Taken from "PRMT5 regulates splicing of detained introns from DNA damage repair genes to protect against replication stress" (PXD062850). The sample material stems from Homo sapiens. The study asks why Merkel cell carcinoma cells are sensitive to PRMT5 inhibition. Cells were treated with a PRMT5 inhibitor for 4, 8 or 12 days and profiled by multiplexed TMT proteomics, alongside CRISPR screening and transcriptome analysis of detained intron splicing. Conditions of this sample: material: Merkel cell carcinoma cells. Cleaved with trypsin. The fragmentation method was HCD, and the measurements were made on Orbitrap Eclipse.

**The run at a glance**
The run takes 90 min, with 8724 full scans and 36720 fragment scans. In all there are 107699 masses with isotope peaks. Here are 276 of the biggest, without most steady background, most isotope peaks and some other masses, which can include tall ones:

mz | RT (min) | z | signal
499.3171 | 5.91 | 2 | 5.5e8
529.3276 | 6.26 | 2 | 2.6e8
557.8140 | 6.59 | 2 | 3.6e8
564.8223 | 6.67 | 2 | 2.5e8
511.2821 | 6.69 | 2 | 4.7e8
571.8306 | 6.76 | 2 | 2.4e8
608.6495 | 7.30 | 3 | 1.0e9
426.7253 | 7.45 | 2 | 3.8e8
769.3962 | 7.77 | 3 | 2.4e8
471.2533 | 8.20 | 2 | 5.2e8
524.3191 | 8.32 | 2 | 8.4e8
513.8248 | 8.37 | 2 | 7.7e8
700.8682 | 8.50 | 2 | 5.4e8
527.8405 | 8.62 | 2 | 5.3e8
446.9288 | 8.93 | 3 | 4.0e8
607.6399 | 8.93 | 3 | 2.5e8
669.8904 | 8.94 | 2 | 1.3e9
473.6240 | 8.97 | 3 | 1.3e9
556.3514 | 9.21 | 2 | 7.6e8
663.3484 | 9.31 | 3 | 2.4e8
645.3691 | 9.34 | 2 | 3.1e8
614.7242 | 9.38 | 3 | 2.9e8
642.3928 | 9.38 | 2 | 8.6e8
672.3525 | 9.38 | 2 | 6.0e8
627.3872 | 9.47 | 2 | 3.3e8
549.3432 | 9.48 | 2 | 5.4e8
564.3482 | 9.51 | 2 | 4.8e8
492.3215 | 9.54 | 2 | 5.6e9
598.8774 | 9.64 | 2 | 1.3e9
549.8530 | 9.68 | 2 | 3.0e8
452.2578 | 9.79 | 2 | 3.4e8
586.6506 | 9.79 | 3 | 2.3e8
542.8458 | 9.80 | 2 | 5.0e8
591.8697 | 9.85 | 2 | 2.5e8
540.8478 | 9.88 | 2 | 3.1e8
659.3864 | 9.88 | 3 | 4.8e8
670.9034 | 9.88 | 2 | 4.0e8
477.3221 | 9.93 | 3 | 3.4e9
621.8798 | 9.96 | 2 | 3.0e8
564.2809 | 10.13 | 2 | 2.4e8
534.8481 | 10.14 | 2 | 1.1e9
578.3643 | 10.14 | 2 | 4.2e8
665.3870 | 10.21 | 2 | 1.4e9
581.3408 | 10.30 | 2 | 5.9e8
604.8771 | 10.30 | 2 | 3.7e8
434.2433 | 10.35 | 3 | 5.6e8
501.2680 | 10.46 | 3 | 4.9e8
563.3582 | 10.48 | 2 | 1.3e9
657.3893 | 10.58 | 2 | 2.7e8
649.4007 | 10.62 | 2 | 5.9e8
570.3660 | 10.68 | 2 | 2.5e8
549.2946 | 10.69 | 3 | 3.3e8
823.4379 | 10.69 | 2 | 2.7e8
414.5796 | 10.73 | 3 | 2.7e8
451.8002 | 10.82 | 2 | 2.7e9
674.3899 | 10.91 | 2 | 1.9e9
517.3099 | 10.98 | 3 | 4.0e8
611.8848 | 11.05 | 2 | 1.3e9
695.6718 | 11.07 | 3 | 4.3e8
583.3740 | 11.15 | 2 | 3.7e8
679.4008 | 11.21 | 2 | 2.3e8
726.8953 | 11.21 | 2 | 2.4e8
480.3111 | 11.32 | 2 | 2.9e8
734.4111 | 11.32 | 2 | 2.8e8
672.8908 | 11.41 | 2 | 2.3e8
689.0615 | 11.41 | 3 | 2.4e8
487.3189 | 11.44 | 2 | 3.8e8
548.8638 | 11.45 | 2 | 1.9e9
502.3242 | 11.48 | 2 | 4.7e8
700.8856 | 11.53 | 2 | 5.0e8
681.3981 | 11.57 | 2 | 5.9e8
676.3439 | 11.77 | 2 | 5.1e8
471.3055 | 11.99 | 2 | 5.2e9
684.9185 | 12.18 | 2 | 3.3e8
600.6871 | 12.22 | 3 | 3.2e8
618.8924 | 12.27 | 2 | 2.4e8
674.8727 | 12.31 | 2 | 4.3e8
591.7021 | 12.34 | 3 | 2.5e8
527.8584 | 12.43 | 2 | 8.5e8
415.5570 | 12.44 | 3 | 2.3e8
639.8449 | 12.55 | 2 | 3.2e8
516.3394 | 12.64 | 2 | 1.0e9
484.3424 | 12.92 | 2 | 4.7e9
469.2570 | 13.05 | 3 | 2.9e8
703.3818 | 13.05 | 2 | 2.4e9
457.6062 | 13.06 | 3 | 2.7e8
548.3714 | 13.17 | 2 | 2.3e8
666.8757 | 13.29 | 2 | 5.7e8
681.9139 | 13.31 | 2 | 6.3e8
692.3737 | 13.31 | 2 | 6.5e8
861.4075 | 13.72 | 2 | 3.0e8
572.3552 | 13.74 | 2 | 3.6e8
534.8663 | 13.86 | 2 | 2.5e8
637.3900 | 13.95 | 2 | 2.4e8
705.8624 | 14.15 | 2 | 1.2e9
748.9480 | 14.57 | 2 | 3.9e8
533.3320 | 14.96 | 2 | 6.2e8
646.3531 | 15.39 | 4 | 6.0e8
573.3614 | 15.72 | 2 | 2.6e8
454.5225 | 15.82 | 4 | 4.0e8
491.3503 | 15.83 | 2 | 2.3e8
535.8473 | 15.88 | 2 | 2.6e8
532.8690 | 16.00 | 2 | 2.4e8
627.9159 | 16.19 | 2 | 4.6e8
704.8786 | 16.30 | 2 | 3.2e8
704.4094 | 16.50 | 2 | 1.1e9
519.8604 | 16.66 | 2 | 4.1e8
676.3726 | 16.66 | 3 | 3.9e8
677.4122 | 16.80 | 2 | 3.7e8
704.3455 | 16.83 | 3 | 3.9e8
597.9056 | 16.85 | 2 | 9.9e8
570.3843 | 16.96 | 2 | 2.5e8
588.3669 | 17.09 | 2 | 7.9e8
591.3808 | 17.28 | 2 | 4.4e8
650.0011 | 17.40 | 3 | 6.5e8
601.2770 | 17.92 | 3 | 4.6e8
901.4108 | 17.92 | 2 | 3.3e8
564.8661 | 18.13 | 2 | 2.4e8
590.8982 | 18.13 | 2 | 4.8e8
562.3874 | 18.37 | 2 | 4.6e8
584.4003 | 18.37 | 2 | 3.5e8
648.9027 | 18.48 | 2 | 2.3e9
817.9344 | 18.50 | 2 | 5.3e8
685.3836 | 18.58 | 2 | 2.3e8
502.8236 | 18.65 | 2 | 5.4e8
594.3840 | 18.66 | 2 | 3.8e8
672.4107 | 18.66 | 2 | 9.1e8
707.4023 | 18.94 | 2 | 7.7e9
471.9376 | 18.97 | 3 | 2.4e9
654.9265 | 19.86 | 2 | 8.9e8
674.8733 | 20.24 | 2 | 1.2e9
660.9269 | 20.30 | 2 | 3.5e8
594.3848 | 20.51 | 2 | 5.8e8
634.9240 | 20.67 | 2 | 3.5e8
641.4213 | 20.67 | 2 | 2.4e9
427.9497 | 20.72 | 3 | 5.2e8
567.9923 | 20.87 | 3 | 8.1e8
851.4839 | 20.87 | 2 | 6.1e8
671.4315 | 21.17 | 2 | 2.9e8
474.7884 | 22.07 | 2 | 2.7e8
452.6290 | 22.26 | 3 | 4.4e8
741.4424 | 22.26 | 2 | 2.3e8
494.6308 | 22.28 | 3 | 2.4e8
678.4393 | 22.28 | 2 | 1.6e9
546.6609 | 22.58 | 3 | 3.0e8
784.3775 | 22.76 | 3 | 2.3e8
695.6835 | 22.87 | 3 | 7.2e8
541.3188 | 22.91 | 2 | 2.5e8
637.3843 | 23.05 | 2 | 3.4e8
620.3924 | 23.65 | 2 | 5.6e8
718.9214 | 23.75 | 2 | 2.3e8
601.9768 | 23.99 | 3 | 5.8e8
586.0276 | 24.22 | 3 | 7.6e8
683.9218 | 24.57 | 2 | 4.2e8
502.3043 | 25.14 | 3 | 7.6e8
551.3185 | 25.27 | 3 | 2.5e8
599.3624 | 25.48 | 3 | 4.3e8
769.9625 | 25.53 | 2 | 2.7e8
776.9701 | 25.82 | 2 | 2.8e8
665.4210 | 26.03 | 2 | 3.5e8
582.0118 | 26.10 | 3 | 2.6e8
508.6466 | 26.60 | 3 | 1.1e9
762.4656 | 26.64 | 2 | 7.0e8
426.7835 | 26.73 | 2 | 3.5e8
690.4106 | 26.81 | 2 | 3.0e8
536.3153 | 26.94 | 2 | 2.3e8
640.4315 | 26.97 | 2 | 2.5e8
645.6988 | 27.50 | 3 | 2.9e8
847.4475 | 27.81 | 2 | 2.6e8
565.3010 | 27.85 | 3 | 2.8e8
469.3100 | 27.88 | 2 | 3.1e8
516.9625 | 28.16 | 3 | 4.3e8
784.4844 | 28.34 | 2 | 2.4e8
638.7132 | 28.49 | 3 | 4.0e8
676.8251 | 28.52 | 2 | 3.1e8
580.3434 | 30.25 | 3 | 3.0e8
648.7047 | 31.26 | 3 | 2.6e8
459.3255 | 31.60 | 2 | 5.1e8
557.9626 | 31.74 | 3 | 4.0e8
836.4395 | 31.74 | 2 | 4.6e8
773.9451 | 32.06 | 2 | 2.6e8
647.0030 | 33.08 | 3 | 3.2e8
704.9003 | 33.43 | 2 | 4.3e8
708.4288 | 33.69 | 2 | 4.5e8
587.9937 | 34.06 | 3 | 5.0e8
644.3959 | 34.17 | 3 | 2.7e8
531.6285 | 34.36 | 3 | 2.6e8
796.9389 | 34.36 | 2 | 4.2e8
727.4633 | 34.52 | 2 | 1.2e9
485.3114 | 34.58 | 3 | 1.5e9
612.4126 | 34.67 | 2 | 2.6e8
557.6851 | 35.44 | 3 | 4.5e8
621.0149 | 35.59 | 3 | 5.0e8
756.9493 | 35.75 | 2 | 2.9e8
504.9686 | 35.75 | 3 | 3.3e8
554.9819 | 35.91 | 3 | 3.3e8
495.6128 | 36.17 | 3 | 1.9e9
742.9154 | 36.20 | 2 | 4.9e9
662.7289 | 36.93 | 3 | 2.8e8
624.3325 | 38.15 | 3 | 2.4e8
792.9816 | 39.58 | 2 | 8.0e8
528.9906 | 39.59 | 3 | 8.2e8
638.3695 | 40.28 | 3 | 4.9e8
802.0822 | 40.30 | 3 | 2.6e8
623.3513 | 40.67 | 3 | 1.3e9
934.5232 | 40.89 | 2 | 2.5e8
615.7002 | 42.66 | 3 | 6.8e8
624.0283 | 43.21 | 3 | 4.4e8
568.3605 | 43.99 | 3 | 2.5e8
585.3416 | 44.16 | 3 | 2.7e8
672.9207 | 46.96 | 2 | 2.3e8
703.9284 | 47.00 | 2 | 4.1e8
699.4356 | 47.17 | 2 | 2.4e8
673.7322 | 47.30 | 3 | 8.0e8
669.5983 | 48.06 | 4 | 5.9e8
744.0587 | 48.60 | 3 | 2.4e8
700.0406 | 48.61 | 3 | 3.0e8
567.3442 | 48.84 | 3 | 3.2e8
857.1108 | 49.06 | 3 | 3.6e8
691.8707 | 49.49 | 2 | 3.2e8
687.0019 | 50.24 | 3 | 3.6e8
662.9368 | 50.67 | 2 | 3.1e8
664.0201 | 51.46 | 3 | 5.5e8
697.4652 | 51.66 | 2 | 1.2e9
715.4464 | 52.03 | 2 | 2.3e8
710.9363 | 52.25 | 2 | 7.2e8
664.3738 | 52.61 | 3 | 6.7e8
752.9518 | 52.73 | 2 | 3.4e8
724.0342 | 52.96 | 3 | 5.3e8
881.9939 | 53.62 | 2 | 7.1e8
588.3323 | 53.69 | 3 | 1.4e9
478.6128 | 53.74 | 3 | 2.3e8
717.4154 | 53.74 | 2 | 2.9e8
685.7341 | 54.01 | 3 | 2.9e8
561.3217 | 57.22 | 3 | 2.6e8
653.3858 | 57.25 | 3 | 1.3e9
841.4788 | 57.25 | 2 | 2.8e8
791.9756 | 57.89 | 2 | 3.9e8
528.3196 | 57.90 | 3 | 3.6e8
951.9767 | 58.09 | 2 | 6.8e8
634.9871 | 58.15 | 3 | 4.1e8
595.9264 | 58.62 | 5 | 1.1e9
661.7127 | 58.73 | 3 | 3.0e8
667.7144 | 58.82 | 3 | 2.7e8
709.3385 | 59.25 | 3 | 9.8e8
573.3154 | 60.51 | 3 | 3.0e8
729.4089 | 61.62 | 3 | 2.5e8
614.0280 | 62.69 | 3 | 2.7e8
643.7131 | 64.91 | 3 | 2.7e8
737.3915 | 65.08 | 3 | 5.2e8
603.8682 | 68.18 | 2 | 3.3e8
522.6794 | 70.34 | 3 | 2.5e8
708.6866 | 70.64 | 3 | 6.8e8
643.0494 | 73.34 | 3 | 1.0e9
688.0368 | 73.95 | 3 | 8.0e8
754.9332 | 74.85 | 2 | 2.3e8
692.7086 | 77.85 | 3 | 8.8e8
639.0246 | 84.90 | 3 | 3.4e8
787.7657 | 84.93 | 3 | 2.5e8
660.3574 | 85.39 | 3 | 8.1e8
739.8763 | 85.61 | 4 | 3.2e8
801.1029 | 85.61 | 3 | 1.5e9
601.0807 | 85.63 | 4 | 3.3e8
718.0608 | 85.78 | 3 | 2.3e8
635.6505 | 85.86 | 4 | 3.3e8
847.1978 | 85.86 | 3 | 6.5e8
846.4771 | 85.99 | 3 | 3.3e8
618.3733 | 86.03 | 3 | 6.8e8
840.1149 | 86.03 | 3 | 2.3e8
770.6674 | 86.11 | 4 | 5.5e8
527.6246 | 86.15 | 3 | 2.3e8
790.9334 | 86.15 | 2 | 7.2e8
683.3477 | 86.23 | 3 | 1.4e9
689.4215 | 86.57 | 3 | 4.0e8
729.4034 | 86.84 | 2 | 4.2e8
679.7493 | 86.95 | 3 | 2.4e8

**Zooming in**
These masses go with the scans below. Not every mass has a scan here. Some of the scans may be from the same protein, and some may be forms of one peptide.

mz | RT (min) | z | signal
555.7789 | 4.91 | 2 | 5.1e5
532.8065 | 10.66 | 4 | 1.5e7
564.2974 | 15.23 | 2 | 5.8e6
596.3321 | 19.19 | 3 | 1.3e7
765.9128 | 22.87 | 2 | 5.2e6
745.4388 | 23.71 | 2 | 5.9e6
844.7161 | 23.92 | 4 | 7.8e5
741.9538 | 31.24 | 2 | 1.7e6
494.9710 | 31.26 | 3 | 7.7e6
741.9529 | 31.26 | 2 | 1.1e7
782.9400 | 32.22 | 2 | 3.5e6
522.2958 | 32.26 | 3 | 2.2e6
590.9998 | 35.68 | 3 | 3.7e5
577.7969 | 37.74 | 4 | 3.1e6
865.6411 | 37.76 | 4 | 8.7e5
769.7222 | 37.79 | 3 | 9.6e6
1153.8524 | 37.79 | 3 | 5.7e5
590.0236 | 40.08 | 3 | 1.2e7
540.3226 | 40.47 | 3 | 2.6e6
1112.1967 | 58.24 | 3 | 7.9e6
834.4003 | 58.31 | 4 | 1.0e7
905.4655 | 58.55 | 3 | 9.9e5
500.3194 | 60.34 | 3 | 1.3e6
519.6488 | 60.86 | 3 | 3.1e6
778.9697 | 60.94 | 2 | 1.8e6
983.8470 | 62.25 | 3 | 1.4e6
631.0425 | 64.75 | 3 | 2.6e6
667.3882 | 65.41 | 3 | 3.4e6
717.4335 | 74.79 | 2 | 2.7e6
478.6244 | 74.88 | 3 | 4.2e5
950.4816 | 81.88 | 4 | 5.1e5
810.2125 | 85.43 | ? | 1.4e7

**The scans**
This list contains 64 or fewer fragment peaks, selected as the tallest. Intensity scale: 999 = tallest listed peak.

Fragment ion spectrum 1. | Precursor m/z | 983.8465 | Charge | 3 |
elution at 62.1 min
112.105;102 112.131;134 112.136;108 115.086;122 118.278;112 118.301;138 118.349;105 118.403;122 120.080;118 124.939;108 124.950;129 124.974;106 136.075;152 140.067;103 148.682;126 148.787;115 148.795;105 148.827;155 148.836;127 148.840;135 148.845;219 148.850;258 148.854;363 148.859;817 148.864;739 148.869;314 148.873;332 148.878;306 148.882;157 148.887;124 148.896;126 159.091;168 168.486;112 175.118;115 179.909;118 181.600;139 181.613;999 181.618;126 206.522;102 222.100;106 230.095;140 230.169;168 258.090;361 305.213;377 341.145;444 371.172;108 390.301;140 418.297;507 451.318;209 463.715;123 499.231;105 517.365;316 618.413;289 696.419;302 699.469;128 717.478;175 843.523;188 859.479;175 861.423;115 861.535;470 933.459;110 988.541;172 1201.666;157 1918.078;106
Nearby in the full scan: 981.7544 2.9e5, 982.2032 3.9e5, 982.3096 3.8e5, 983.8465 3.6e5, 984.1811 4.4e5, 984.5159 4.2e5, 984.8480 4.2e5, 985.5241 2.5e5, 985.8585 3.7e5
Top candidate: (tmtpro)-IVTVGSPAGDMPYPC(cam)LGAYGTSK(tmtpro) (confidence 90%)
Source protein: 11-beta-hydroxysteroid dehydrogenase type 2 (HSD11B2, P80365)
Identified fragments: b1 at 418.297; b6 at 861.535; internal-PAGD at 341.145; tag ion at 305.213; b2 at 517.365; y4 at 696.419; b3 at 618.413; y1 at 451.318; b6-H2O at 843.523; y5 at 859.479; b4 at 717.478; b10 at 1201.666; immonium Y at 136.075; a1 at 390.301; b4-H2O at 699.469; internal-PC(cam)L at 371.172; internal-PC(cam)LGA at 499.231

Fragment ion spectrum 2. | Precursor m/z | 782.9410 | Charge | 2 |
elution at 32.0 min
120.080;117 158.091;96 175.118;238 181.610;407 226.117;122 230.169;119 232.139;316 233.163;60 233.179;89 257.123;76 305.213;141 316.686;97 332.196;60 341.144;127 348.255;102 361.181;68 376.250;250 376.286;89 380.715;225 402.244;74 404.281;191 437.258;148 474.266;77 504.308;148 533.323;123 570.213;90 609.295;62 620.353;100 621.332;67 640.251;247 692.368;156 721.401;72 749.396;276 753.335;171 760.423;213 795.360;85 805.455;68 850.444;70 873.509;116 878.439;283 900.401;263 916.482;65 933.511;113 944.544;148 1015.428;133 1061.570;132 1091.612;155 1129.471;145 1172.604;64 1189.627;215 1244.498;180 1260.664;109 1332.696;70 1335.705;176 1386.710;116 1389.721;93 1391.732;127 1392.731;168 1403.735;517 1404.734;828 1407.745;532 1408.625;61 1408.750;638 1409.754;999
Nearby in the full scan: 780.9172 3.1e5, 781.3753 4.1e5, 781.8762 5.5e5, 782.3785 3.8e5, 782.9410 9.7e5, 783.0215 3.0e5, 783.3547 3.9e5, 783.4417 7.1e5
Top candidate: (tmtpro)-AQQQLAFLEGR (confidence 99%)
Source protein: Coiled-coil and C2 domain-containing protein 1A (CC2D1A, Q6P1N0)
Identified fragments: y2 at 232.139; b1 at 376.250; y1 at 175.118; y10 at 1189.627; b4 at 760.423; y6 at 692.368; b7 at 1091.612; b6 at 944.544; b2 at 504.308; tag ion at 305.213; y9 at 1061.570; immonium F at 120.080; b5 at 873.509; y8 at 933.511; a1 at 348.255; y1-NH3 at 158.091; y4 at 474.266; y7 at 805.455; y3 at 361.181; y5 at 621.332; y8-NH3 at 916.482; y10-NH3 at 1172.604; internal-LAF at 332.196

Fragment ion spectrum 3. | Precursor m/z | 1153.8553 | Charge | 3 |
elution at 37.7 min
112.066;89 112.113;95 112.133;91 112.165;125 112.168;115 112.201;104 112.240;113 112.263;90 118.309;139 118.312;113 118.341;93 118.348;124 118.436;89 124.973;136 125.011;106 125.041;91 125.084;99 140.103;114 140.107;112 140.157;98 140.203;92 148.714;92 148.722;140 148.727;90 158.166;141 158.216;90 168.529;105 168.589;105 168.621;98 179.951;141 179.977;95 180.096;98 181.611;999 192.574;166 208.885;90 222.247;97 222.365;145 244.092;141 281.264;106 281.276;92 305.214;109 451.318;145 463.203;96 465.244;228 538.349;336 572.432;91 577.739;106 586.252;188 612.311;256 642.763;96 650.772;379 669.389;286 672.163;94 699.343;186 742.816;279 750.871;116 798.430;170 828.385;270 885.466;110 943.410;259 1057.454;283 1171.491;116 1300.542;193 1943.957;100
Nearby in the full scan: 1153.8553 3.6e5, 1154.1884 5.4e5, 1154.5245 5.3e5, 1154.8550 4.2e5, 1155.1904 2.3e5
Top candidate: (tmtpro)-C(cam)FSEDNNETTMLIQDDENNSEMSK(tmtpro) (confidence 99%)
Source protein: Ubiquitin carboxyl-terminal hydrolase 33 (USP33, Q8TEY7)
Identified fragments: y2 at 538.349; y3 at 669.389; b6 at 1057.454; b4 at 828.385; b5 at 943.410; b2 at 612.311; b1 at 465.244; b8 at 1300.542; b3 at 699.343; y4 at 798.430; y1 at 451.318; b7 at 1171.491; y5 at 885.466; tag ion at 305.214

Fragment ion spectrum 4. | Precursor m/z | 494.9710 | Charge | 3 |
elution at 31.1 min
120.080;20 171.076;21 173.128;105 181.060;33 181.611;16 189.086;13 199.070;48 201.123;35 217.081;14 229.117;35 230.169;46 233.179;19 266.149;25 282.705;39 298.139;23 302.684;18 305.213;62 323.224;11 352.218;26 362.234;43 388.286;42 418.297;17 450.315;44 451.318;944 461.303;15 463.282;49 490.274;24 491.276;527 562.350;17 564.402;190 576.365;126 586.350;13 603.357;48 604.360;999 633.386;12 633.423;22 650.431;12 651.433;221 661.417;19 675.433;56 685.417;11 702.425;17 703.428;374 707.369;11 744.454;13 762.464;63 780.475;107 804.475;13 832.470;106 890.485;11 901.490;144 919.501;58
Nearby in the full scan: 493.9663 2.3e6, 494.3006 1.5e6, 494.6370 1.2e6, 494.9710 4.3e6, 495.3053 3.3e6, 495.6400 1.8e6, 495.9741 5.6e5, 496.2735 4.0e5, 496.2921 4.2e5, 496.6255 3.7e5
Top candidate: (tmtpro)-GELVESLK(tmtpro) (confidence 99%)
Source protein: Lipid droplet-regulating VLDL assembly factor AUP1 (AUP1, Q9Y679) (or a close relative)
Identified fragments: b3 at 604.360; y1 at 451.318; b2 at 491.276; b4 at 703.428; y3 at 651.433; y2 at 564.402; b6-H2O at 901.490; a3 at 576.365; y4 at 780.475; b5 at 832.470; internal-SL-CO at 173.128; y4-H2O at 762.464; tag ion at 305.213; b6 at 919.501; a4 at 675.433; a2 at 463.282; internal-ES-H2O at 199.070; b1 at 362.234; y2++ at 282.705; internal-VE at 229.117; internal-SL at 201.123; y3-H2O at 633.423; internal-ES at 217.081; b3-H2O at 586.350; internal-ES-CO at 189.086; a5 at 804.475; b4-H2O at 685.417

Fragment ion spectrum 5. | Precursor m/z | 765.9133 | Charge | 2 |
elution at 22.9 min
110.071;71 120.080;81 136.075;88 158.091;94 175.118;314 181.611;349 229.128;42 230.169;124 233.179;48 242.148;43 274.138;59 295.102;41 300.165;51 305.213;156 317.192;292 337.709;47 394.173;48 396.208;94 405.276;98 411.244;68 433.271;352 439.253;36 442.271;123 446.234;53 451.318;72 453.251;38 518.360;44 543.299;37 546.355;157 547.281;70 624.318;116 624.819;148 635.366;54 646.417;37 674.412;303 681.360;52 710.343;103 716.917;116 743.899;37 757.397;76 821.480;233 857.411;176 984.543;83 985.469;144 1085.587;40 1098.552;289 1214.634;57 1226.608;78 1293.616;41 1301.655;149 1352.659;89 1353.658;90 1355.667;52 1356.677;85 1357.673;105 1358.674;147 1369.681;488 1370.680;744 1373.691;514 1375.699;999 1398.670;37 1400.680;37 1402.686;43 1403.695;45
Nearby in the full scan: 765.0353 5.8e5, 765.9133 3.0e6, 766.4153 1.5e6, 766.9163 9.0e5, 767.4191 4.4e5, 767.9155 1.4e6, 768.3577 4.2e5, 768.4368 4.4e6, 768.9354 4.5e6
Top candidate: (tmtpro)-QLQFYTEAAR (confidence 99%)
Source protein: Coiled-coil and C2 domain-containing protein 1A (CC2D1A, Q6P1N0)
Identified fragments: b1 at 433.271; y1 at 175.118; b3 at 674.412; y3 at 317.192; y9 at 1098.552; b4 at 821.480; y7 at 857.411; b2 at 546.355; tag ion at 305.213; y8 at 985.469; y6 at 710.343; a1 at 405.276; y1-NH3 at 158.091; immonium Y at 136.075; b5 at 984.543; immonium F at 120.080; prec-NH3++ at 757.397; y5 at 547.281; b7 at 1214.634; y4 at 446.234; y3-NH3 at 300.165; a2 at 518.360; y2-NH3 at 229.128; b6 at 1085.587; a3 at 646.417

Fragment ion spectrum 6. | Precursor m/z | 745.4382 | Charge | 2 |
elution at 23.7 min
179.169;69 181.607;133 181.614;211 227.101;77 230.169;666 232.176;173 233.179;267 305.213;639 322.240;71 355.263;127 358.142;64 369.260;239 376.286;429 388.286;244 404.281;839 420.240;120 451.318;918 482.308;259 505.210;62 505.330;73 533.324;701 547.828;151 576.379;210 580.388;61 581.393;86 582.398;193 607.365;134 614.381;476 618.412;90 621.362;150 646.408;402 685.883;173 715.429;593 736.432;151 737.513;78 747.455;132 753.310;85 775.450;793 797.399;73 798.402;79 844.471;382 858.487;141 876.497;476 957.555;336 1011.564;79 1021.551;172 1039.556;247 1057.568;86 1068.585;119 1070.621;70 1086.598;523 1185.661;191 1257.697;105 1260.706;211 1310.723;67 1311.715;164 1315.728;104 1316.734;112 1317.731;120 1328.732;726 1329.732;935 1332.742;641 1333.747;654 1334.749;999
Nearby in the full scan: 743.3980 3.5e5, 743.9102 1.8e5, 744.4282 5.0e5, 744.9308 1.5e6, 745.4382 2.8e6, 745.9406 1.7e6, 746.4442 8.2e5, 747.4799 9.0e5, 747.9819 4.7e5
Top candidate: (tmtpro)-VELETYK(tmtpro) (confidence 99%)
Source protein: RUN and FYVE domain-containing protein 1 (RUFY1, Q96T51)
Identified fragments: y1 at 451.318; b1 at 404.281; b4 at 775.450; b2 at 533.324; tag ion at 305.213; y3 at 715.429; y6 at 1086.598; y2 at 614.381; b5 at 876.497; a1 at 376.286; b3 at 646.408; y4 at 844.471; y5 at 957.555; b6 at 1039.556; b6-H2O at 1021.551; prec-H2O++ at 736.432; b5-H2O at 858.487; a4 at 747.455; y6-H2O at 1068.585; a3 at 618.412; a6 at 1011.564; a2 at 505.330

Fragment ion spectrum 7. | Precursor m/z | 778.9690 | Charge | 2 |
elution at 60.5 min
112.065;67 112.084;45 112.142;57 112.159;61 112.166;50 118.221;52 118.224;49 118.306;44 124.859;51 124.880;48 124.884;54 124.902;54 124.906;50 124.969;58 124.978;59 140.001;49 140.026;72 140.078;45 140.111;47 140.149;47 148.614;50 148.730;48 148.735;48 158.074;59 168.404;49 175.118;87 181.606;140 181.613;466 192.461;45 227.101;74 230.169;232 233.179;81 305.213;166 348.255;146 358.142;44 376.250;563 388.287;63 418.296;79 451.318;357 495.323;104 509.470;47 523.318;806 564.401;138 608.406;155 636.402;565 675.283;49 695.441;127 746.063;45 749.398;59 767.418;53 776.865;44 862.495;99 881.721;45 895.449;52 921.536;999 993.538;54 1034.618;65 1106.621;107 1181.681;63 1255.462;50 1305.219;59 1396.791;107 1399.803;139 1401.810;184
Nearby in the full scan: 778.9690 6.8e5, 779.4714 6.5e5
Top candidate: (tmtpro)-AFIPEMLK(tmtpro) (confidence 99%)
Source protein: Nuclear respiratory factor 1 (NRF1, Q16656)
Identified fragments: y5 at 921.536; b2 at 523.318; b3 at 636.402; b1 at 376.250; y1 at 451.318; tag ion at 305.213; a3 at 608.406; a1 at 348.255; y2 at 564.401; y3 at 695.441; b7 at 1106.621; a2 at 495.323; b5 at 862.495; internal-PE at 227.101; y6 at 1034.618; y7 at 1181.681; b6 at 993.538; internal-PEM at 358.142

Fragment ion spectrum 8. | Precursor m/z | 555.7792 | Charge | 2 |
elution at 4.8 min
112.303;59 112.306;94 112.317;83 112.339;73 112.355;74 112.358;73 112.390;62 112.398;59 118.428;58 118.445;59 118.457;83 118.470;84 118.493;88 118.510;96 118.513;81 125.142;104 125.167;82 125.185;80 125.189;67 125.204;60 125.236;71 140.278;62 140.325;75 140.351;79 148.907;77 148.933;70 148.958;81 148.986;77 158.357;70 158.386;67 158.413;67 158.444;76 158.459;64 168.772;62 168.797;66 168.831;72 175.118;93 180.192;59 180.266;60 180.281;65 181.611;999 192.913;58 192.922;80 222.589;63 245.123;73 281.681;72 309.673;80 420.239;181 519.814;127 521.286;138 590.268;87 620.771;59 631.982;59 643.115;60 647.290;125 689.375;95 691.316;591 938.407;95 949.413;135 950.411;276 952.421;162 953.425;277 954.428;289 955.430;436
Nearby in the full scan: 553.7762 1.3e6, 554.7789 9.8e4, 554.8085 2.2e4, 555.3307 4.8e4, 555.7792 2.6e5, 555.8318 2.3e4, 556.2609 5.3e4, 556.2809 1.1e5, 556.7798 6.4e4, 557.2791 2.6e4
Top candidate: (tmtpro)-DTPAC(cam)SR (confidence 85%); alternatively another sequence or form (confidence 15%)
Source protein: Condensin-2 complex subunit D3 (NCAPD3, P42695)
Identified fragments: y6 at 691.316; b1 at 420.239; b2 at 521.286; b4 at 689.375; y1 at 175.118; y5 at 590.268; y2-NH3 at 245.123

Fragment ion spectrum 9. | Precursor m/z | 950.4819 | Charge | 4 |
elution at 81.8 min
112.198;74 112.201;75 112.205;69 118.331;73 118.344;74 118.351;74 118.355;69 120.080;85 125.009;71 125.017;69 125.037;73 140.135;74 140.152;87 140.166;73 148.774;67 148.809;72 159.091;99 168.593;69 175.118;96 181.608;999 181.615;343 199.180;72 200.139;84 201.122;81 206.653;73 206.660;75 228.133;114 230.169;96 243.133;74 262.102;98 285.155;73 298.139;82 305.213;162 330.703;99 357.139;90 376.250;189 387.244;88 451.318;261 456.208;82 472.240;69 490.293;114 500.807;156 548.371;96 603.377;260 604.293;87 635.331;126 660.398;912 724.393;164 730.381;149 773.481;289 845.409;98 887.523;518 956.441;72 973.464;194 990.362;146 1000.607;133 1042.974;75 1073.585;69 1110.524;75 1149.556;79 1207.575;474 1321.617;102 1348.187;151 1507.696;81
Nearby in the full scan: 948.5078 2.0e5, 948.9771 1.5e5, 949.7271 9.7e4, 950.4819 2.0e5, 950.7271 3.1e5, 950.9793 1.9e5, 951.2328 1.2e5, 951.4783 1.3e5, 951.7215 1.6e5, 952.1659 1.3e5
Top candidate: (tmtpro)-AGGLGLNLQSADTVIIFDSDWNPHQDLQAQDR (confidence 99%)
Source protein: SWI/SNF-related matrix-associated actin-dependent regulator of chromatin subfamily A member 4 (SMARCA4, P51532)
Identified fragments: b5 at 660.398; b7 at 887.523; y10 at 1207.575; b6 at 773.481; b4 at 603.377; y8 at 973.464; b1 at 376.250; tag ion at 305.213; y6 at 730.381; b8 at 1000.607; b3 at 490.293; internal-LN at 228.133; y11 at 1321.617; immonium W at 159.091; y7 at 845.409; y1 at 175.118; y10++ at 604.293; immonium F at 120.080; internal-LN-CO at 200.139; y12 at 1507.696; internal-TV at 201.122; y9 at 1110.524; y17++ at 1042.974; internal-GLN at 285.155; y8-NH3 at 956.441

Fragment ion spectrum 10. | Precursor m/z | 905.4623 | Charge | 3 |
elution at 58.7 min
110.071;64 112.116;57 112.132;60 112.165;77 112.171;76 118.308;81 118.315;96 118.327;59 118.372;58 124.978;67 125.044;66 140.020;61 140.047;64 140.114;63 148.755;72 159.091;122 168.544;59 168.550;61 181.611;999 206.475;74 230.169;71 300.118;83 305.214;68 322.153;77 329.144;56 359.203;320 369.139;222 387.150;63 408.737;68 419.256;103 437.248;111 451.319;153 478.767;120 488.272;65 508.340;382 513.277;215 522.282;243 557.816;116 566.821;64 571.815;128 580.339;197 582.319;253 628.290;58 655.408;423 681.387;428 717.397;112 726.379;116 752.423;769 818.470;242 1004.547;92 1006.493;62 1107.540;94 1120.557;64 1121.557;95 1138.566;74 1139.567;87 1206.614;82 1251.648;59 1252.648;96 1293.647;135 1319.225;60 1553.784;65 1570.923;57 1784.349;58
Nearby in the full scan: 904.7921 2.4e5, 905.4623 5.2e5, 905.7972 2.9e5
Top candidate: none found

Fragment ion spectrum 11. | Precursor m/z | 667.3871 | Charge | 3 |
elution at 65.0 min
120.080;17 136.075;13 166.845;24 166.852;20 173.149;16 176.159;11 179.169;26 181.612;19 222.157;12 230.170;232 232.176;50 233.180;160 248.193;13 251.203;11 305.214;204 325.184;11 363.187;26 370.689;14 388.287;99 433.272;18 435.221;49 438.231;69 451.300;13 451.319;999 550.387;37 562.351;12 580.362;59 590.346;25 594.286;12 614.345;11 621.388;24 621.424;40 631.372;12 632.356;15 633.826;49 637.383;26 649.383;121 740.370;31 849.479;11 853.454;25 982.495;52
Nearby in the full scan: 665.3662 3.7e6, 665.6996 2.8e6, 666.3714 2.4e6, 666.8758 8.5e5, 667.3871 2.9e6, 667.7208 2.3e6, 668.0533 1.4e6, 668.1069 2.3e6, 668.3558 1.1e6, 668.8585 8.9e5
Top candidate: (tmtpro)-QFC(cam)LELNGLAVK(tmtpro) (confidence 99%)
Source protein: MOB-like protein phocein (MOB4, Q9Y3A3)
Identified fragments: y1 at 451.319; tag ion at 305.214; b5 at 982.495; y3 at 621.424; y2 at 550.387; b3 at 740.370; b4 at 853.454; b1 at 433.272; immonium F at 120.080

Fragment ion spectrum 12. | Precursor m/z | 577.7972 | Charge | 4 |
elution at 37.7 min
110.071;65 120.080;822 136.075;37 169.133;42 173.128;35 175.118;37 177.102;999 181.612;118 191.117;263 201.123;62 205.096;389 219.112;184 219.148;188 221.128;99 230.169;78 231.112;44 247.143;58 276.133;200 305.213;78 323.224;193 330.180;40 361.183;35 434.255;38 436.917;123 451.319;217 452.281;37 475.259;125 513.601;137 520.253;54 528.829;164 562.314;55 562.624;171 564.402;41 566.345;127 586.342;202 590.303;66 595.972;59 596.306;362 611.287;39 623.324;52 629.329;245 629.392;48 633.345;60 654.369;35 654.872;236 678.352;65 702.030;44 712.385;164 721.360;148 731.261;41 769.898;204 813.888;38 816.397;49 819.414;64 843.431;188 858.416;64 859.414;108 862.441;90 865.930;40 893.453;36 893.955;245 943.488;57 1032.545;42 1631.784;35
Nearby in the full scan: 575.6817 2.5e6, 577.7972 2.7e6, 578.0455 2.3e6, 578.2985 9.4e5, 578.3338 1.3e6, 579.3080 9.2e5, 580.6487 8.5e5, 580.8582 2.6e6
Top candidate: (tmtpro)-EQAGEAEGAQAVTQLMVDR with an M+1 precursor (confidence 65%); alternatively another sequence or form (confidence 35%)
Source protein: AP-3 complex subunit delta-1 (AP3D1, O14617), if the peptide is right
Identified fragments: y7 at 862.441; tag ion at 305.213; b5 at 819.414; b3 at 633.345; b2 at 562.314; y4 at 520.253; y9 at 1032.545; b1 at 434.255; y1 at 175.118

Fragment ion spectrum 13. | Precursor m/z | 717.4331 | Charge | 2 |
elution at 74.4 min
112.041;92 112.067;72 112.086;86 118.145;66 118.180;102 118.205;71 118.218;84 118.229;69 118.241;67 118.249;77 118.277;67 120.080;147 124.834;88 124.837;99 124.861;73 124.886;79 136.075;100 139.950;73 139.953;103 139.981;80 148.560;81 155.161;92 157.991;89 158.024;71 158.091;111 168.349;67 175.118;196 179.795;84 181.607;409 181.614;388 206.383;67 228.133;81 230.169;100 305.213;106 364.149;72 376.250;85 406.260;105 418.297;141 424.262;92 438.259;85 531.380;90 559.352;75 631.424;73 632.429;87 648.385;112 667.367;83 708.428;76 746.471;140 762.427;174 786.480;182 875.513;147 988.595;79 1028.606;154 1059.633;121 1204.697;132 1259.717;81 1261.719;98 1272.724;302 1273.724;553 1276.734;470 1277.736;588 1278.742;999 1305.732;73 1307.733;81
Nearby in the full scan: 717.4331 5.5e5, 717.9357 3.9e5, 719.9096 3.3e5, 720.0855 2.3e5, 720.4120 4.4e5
Top candidate: (tmtpro)-TLENLLASIR (confidence 99%)
Source protein: Coiled-coil and C2 domain-containing protein 1A (CC2D1A, Q6P1N0)
Identified fragments: y1 at 175.118; y7 at 786.480; b4 at 762.427; y9 at 1028.606; b5 at 875.513; b7 at 1059.633; b3 at 648.385; y1-NH3 at 158.091; tag ion at 305.213; b1 at 406.260; immonium R-NH3 at 112.086; b6 at 988.595; prec-H2O++ at 708.428; y5 at 559.352

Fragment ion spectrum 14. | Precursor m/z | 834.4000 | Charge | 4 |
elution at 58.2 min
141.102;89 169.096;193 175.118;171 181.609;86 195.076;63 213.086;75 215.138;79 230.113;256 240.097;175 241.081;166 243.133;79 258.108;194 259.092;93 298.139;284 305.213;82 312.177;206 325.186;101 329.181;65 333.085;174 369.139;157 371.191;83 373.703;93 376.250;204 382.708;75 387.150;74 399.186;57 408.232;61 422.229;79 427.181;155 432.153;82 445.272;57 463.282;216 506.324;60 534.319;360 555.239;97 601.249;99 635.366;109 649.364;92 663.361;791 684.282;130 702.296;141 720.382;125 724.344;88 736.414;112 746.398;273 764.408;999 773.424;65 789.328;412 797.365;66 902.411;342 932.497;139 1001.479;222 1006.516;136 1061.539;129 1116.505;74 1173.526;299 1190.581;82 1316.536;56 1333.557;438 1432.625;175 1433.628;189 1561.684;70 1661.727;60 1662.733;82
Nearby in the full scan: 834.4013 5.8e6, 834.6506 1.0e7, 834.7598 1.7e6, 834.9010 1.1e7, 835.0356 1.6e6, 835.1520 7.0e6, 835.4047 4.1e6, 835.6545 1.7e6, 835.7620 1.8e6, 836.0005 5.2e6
Top candidate: (tmtpro)-ASAETPAEEQELLTQVC(cam)GDVLSTC(cam)EHR (confidence 99%)
Source protein: Condensin-2 complex subunit D3 (NCAPD3, P42695)
Identified fragments: b5 at 764.408; b4 at 663.361; y11 at 1333.557; y6 at 789.328; b3 at 534.319; y7 at 902.411; y10 at 1173.526; internal-PAE at 298.139; b5-H2O at 746.398; internal-TQ at 230.113; y8 at 1001.479; b2 at 463.282; y2 at 312.177; b1 at 376.250; internal-EQ at 258.108; internal-PA at 169.096; y12 M+1 at 1433.628; internal-EQ-H2O at 240.097; y12 at 1432.625; internal-C(cam)GD at 333.085; y1 at 175.118; internal-EE-H2O at 241.081; internal-EEQ-H2O at 369.139; internal-PAEE at 427.181; y5 at 702.296; b7 at 932.497; y5-H2O at 684.282; b8 at 1061.539; a5 at 736.414; a4 at 635.366; y4 at 601.249; internal-PAEEQ at 555.239; internal-EE at 259.092; internal-PA-CO at 141.102; internal-QEL at 371.191; y14 M+1 at 1662.733; b9 at 1190.581; internal-VC(cam)GD at 432.153; tag ion at 305.213; internal-EL at 243.133; internal-LT at 215.138; y9 at 1116.505; internal-EEQ at 387.150; internal-TQV at 329.181; a3 at 506.324; y14 at 1661.727; b2-H2O at 445.272; internal-AETP at 399.186; y11-NH3 at 1316.536

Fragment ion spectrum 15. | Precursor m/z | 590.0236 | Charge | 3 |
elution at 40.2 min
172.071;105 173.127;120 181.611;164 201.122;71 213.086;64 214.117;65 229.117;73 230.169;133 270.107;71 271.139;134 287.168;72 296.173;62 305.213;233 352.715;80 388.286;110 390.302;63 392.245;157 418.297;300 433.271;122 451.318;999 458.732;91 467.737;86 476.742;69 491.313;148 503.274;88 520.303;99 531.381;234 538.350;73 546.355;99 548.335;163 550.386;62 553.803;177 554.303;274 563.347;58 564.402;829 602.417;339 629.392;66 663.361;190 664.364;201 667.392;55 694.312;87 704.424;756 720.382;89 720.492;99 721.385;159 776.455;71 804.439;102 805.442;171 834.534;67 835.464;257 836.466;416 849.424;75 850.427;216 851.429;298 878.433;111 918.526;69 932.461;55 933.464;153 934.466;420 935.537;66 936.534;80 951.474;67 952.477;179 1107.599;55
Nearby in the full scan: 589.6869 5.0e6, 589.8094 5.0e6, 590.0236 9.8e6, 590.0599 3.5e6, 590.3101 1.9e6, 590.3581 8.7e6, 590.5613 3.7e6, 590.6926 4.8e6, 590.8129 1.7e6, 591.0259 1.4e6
Top candidate: (tmtpro)-QSALMVNGVLK(tmtpro) (confidence 99%)
Source protein: SWI/SNF-related matrix-associated actin-dependent regulator of chromatin subfamily A member 4 (SMARCA4, P51532)
Identified fragments: y1 at 451.318; y2 at 564.402; b4 at 704.424; b5 at 835.464; tag ion at 305.213; internal-VNG at 271.139; b1 at 433.271; b2 at 520.303; y4 at 720.492; b2-NH3 at 503.274; y5 at 834.534; a3 at 563.347

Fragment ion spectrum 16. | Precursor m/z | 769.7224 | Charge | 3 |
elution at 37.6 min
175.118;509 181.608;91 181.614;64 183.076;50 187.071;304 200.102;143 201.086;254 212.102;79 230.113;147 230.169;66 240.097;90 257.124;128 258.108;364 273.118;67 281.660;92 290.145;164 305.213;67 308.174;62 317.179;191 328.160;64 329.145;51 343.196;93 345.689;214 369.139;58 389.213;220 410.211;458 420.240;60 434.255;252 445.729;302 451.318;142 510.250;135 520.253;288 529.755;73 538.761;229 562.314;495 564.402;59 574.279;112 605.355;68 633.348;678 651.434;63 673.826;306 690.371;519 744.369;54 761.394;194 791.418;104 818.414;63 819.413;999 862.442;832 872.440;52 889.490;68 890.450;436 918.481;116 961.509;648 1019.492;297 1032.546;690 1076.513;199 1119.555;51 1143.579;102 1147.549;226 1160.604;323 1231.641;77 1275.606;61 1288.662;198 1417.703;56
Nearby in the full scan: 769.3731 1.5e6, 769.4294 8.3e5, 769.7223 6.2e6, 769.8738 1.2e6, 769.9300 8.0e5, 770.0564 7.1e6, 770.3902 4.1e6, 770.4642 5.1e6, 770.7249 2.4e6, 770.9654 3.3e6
Top candidate: (tmtpro)-EQAGEAEGAQAVTQLMVDR (confidence 99%)
Source protein: AP-3 complex subunit delta-1 (AP3D1, O14617)
Identified fragments: b5 at 819.413; y7 at 862.442; y9 at 1032.546; b3 at 633.348; y8 at 961.509; b4 at 690.371; y1 at 175.118; b2 at 562.314; b6 at 890.450; internal-AGE at 258.108; y10 at 1160.604; internal-GE at 187.071; b7 at 1019.492; y4 at 520.253; internal-EA at 201.086; b1 at 434.255; b9 at 1147.549; y3 at 389.213; b8 at 1076.513; y12 at 1288.662; y6 at 761.394; y2 at 290.145; internal-TQ at 230.113; internal-QA at 200.102; internal-QAG at 257.124; a5 at 791.418; y10-NH3 at 1143.579; internal-TQL at 343.196; internal-AGE-H2O at 240.097; internal-TQ-H2O at 212.102; y11 at 1231.641; a3 at 605.355; tag ion at 305.213; y2-NH3 at 273.118; internal-GAQA at 328.160; b10 at 1275.606; y13 at 1417.703; y6-NH3 at 744.369; b6-H2O at 872.440; a9 at 1119.555; internal-AGEA at 329.145; internal-EA-H2O at 183.076

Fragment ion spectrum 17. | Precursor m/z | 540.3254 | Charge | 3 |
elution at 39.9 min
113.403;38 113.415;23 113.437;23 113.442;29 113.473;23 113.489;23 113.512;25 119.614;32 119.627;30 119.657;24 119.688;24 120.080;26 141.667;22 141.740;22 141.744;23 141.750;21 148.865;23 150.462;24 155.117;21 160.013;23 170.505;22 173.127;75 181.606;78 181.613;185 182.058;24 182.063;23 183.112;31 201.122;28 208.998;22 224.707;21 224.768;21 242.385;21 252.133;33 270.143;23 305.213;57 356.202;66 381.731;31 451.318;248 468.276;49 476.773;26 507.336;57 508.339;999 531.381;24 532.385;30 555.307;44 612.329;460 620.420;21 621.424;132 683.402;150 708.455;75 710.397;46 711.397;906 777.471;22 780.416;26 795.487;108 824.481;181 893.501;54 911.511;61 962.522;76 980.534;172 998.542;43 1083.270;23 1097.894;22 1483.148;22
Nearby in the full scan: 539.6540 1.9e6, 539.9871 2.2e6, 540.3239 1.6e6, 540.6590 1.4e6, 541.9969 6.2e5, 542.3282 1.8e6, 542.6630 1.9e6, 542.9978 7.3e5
Top candidate: (tmtpro)-YSGVLSSIGK(tmtpro) (confidence 99%)
Source protein: Mitochondrial carrier homolog 1 (MTCH1, Q9NZJ7)
Identified fragments: y2 at 508.339; b4 at 711.397; b3 at 612.329; y1 at 451.318; b5 at 824.481; b7-H2O at 980.534; a4 at 683.402; y3 at 621.424; y5 at 795.487; internal-LS-CO at 173.127; y4 at 708.455; b6 at 911.511; tag ion at 305.213; b6-H2O at 893.501; b1 at 468.276; b2 at 555.307; b7 at 998.542; internal-LS-H2O at 183.112; internal-LS at 201.122; y5-H2O at 777.471

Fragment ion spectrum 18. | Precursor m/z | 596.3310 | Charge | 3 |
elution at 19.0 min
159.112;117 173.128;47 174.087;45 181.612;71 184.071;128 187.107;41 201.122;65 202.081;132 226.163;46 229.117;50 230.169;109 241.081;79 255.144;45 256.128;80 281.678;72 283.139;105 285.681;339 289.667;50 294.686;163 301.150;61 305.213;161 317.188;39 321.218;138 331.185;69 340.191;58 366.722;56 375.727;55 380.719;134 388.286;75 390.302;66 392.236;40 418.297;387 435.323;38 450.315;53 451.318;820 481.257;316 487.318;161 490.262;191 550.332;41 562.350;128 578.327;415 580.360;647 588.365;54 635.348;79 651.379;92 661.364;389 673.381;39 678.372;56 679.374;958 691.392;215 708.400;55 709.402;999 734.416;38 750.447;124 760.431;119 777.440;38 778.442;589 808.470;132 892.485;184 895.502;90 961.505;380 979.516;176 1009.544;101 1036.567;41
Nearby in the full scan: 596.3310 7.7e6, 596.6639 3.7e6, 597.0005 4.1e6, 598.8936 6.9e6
Top candidate: (tmtpro)-LC(cam)TVNSVEEK(tmtpro) (confidence 99%)
Source protein: SWI/SNF-related matrix-associated actin-dependent regulator of chromatin subfamily A member 4 (SMARCA4, P51532) (or a close relative)
Identified fragments: y3 at 709.402; b3 at 679.374; y1 at 451.318; y2 at 580.360; b4 at 778.442; b2 at 578.327; b3-H2O at 661.364; b1 at 418.297; b6-H2O at 961.505; y3-H2O at 691.392; b5 at 892.485; b6 at 979.516; tag ion at 305.213; y4 at 808.470; internal-NS at 202.081; internal-NS-H2O at 184.071; y2-H2O at 562.350; a4 at 750.447; b4-H2O at 760.431; internal-SV-CO at 159.112; internal-VNS-H2O at 283.139; y6 at 1009.544; a3 at 651.379; y5 at 895.502; y2-H2O++ at 281.678; a1 at 390.302; internal-TV at 201.122; internal-VNS at 301.150; internal-VE at 229.117; internal-TV-CO at 173.128; y1++ at 226.163; internal-NS-CO at 174.087; a2 at 550.332; internal-SV at 187.107

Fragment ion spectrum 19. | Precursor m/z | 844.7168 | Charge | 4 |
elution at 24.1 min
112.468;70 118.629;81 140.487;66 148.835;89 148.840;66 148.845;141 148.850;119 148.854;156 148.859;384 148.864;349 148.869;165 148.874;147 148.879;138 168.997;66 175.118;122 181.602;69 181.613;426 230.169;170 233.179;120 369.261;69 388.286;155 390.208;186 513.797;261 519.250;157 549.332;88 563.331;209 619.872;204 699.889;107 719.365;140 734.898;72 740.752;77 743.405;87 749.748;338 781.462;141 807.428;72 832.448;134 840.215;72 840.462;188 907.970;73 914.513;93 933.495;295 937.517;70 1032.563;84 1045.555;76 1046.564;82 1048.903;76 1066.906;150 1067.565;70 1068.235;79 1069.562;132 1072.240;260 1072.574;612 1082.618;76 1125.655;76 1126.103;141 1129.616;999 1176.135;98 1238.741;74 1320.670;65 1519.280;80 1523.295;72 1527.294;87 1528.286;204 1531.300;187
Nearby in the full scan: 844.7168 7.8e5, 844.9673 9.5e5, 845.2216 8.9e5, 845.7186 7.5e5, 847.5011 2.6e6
Top candidate: (tmtpro)-K(tmtpro)C(cam)EVLC(cam)SQSNK(tmtpro)PVTLTVEQSR (confidence 99%)
Source protein: Transmembrane 9 superfamily member 4 (TM9SF4, Q92544)
Identified fragments: y10 at 1129.616; b11+++ at 749.748; y8 at 933.495; b3++ at 513.797; b4++ at 563.331; b5++ at 619.872; prec-NH3++++ at 840.462; y3 at 390.208; y4 at 519.250; y11++ at 781.462; y17++ at 1126.103; y6 at 719.365; y7 at 832.448; y16++ at 1069.562; y1 at 175.118; b6++ at 699.889; b7++ at 743.405; y9 at 1032.563; b4 at 1125.655; b5 at 1238.741; b10++ at 907.970; b8++ at 807.428; prec-H2O++++ at 840.215; y14-NH3++ at 937.517; b1++ at 369.261

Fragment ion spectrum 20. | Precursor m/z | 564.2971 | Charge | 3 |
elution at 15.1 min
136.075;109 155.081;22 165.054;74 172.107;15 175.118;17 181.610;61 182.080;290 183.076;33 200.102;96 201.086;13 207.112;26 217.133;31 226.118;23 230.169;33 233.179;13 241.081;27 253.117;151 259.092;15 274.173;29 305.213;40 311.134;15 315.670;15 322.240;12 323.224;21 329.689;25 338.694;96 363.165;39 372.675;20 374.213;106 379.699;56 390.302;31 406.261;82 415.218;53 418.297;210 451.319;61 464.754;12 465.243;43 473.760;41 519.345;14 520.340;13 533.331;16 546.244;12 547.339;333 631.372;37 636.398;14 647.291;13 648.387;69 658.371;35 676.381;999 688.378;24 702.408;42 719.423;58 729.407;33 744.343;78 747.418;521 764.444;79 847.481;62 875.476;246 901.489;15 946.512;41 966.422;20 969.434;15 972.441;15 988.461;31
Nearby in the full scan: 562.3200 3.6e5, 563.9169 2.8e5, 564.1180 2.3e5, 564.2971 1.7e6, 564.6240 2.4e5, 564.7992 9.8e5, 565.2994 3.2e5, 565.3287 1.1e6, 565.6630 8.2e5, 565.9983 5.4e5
Top candidate: (tmtpro)-TPQAPFPTC(cam)PNR with an M+1 precursor (confidence 75%); alternatively another sequence or form (confidence 25%)
Source protein: Zinc finger and BTB domain-containing protein 21 (ZBTB21, Q9ULJ3), if the peptide is right
Identified fragments: b1 at 406.261; y6 at 744.343; b4 at 702.408; tag ion at 305.213; b3 at 631.372; y8 at 988.461; y6++ at 372.675; y1 at 175.118; y5 at 647.291; y4 at 546.244

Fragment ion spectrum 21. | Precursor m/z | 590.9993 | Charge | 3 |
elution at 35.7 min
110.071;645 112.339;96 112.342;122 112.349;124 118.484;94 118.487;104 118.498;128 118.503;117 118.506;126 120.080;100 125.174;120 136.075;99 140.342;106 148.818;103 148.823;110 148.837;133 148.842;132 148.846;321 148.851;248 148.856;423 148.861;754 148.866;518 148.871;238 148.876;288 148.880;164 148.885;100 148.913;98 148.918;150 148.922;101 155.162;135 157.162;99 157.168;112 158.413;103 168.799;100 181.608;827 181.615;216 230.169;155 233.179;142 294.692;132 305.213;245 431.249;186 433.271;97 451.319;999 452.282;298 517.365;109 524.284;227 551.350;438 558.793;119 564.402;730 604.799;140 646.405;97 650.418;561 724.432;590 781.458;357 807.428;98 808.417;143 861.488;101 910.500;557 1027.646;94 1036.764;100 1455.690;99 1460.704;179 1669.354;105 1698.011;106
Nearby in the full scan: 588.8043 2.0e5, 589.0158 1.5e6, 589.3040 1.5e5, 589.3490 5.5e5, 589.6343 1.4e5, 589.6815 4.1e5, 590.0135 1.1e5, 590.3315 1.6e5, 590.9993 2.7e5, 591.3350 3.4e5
Top candidate: (tmtpro)-FVVMEHC(cam)LK(tmtpro) (confidence 99%)
Source protein: RUN and FYVE domain-containing protein 1 (RUFY1, Q96T51) (or a close relative)
Identified fragments: y1 at 451.319; y2 at 564.402; immonium H at 110.071; y3 at 724.432; b3 at 650.418; b5 at 910.500; b2 at 551.350; b4 at 781.458; b1 at 452.282; tag ion at 305.213; b6++ at 524.284; y4++ at 431.249; y4 at 861.488; immonium F at 120.080

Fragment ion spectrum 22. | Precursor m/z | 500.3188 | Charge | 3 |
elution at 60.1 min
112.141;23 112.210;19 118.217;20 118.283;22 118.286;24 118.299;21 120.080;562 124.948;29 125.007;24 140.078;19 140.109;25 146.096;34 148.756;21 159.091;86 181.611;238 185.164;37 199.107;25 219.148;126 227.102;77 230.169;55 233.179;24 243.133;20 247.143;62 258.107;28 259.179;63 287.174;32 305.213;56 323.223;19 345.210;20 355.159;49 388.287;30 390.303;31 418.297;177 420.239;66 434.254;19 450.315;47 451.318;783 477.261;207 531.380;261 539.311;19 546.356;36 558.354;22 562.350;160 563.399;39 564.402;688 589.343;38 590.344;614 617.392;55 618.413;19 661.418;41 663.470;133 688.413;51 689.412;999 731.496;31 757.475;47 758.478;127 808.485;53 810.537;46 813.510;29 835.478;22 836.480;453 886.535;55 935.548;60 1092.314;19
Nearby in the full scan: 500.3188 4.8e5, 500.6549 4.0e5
Top candidate: (tmtpro)-DGIVFVLK(tmtpro) (confidence 99%)
Source protein: Vang-like protein 1 (VANGL1, Q8TAA9)
Identified fragments: b4 at 689.412; y1 at 451.318; y2 at 564.402; b3 at 590.344; immonium F at 120.080; b5 at 836.480; b2 at 477.261; a3 at 562.350; y3 at 663.470; internal-VF-CO at 219.148; b1 at 420.239; internal-VF at 247.143; b6 at 935.548; tag ion at 305.213; a5 at 808.485; y4 at 810.537; a4 at 661.418

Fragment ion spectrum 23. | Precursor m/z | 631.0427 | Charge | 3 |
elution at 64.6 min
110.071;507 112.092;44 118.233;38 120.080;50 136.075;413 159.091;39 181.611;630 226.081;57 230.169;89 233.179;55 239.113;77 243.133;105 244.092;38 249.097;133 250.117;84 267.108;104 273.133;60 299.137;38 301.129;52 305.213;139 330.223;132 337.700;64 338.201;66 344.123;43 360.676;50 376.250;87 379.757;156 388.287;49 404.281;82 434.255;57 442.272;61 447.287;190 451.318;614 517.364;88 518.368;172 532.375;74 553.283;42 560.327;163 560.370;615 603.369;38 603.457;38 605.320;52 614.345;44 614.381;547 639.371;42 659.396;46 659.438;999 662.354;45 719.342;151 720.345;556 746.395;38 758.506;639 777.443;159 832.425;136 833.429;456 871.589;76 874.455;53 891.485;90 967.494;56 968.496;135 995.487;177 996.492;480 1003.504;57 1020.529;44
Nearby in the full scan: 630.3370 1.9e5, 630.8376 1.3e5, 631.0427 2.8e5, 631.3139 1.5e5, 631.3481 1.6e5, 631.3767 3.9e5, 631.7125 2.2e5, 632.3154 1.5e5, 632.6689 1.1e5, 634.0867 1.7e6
Top candidate: (tmtpro)-AALVVLENYYK(tmtpro) (confidence 99%)
Source protein: Vang-like protein 1 (VANGL1, Q8TAA9)
Identified fragments: b4 at 659.438; b5 at 758.506; b3 at 560.370; y1 at 451.318; y2 at 614.381; immonium Y at 136.075; b2 at 447.287; y3 at 777.443; tag ion at 305.213; internal-LE at 243.133; y4 at 891.485; b1 at 376.250; b6 at 871.589; a3 at 532.375; y5-NH3 at 1003.504; internal-EN-H2O at 226.081; y4-NH3 at 874.455; y5 at 1020.529; internal-EN at 244.092

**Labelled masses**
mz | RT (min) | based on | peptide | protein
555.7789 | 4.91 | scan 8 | (tmtpro)-DTPAC(cam)SR | NCAPD3
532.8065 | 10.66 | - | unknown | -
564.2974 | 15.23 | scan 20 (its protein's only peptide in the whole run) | (tmtpro)-TPQAPFPTC(cam)PNR with an M+1 precursor (uncertain) | ZBTB21, if the peptide is right (rests on one peptide)
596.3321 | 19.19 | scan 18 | (tmtpro)-LC(cam)TVNSVEEK(tmtpro) | SMARCA4 (or a close relative)
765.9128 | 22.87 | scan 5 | (tmtpro)-QLQFYTEAAR | CC2D1A
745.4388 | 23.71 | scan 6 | (tmtpro)-VELETYK(tmtpro) | RUFY1
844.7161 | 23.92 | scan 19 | (tmtpro)-K(tmtpro)C(cam)EVLC(cam)SQSNK(tmtpro)PVTLTVEQSR | TM9SF4
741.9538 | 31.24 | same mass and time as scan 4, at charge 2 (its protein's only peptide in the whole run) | (tmtpro)-GELVESLK(tmtpro) | AUP1 (or a close relative) (rests on one peptide)
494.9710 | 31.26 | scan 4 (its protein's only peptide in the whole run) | (tmtpro)-GELVESLK(tmtpro) | AUP1 (or a close relative) (rests on one peptide)
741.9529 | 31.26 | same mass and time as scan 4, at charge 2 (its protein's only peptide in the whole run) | (tmtpro)-GELVESLK(tmtpro) | AUP1 (or a close relative) (rests on one peptide)
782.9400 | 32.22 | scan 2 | (tmtpro)-AQQQLAFLEGR | CC2D1A
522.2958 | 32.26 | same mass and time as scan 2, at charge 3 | (tmtpro)-AQQQLAFLEGR | CC2D1A
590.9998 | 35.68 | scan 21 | (tmtpro)-FVVMEHC(cam)LK(tmtpro) | RUFY1 (or a close relative)
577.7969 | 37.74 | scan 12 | (tmtpro)-EQAGEAEGAQAVTQLMVDR with an M+1 precursor (uncertain) | AP3D1, if the peptide is right
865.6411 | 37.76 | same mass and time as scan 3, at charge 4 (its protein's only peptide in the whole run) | (tmtpro)-C(cam)FSEDNNETTMLIQDDENNSEMSK(tmtpro) | USP33 (rests on one peptide)
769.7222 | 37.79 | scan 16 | (tmtpro)-EQAGEAEGAQAVTQLMVDR | AP3D1
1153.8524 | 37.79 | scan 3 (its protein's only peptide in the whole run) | (tmtpro)-C(cam)FSEDNNETTMLIQDDENNSEMSK(tmtpro) | USP33 (rests on one peptide)
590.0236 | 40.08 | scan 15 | (tmtpro)-QSALMVNGVLK(tmtpro) | SMARCA4
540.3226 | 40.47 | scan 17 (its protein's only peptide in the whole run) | (tmtpro)-YSGVLSSIGK(tmtpro) | MTCH1 (rests on one peptide)
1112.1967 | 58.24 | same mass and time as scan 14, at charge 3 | (tmtpro)-ASAETPAEEQELLTQVC(cam)GDVLSTC(cam)EHR | NCAPD3
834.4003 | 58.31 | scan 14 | (tmtpro)-ASAETPAEEQELLTQVC(cam)GDVLSTC(cam)EHR | NCAPD3
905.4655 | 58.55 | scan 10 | unknown | -
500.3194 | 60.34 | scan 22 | (tmtpro)-DGIVFVLK(tmtpro) | VANGL1
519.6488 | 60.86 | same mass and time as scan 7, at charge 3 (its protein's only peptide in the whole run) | (tmtpro)-AFIPEMLK(tmtpro) | NRF1 (rests on one peptide)
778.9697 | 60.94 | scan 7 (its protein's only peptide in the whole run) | (tmtpro)-AFIPEMLK(tmtpro) | NRF1 (rests on one peptide)
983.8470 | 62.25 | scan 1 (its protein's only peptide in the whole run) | (tmtpro)-IVTVGSPAGDMPYPC(cam)LGAYGTSK(tmtpro) | HSD11B2 (rests on one peptide)
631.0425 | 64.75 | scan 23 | (tmtpro)-AALVVLENYYK(tmtpro) | VANGL1
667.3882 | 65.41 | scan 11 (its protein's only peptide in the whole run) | (tmtpro)-QFC(cam)LELNGLAVK(tmtpro) | MOB4 (rests on one peptide)
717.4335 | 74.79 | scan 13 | (tmtpro)-TLENLLASIR | CC2D1A
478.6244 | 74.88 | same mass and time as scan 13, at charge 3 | (tmtpro)-TLENLLASIR | CC2D1A
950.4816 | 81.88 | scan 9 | (tmtpro)-AGGLGLNLQSADTVIIFDSDWNPHQDLQAQDR | SMARCA4
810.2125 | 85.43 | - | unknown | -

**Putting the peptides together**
- Scans 2, 5 and 13: 3 peptides of Coiled-coil and C2 domain-containing protein 1A (CC2D1A, Q6P1N0). These scans cover residues 172-181, 490-500 and 912-921 of its 951 residues.
- Scans 6 and 21: 2 peptides of RUN and FYVE domain-containing protein 1 (RUFY1, Q96T51). These scans cover residues 149-157 and 384-390 of its 708 residues. 1 of the peptides could also come from a close relative.
- Scans 8 and 14: 2 peptides of Condensin-2 complex subunit D3 (NCAPD3, P42695). These scans cover residues 808-834 and 1480-1486 of its 1498 residues.
- Scans 9, 15 and 18: 3 peptides of SWI/SNF-related matrix-associated actin-dependent regulator of chromatin subfamily A member 4 (SMARCA4, P51532). These scans cover residues 745-755, 1158-1189 and 1204-1213 of its 1647 residues. 1 of the peptides could also come from a close relative.
- Scans 22 and 23: 2 peptides of Vang-like protein 1 (VANGL1, Q8TAA9). These scans cover residues 275-285 and 477-484 of its 524 residues.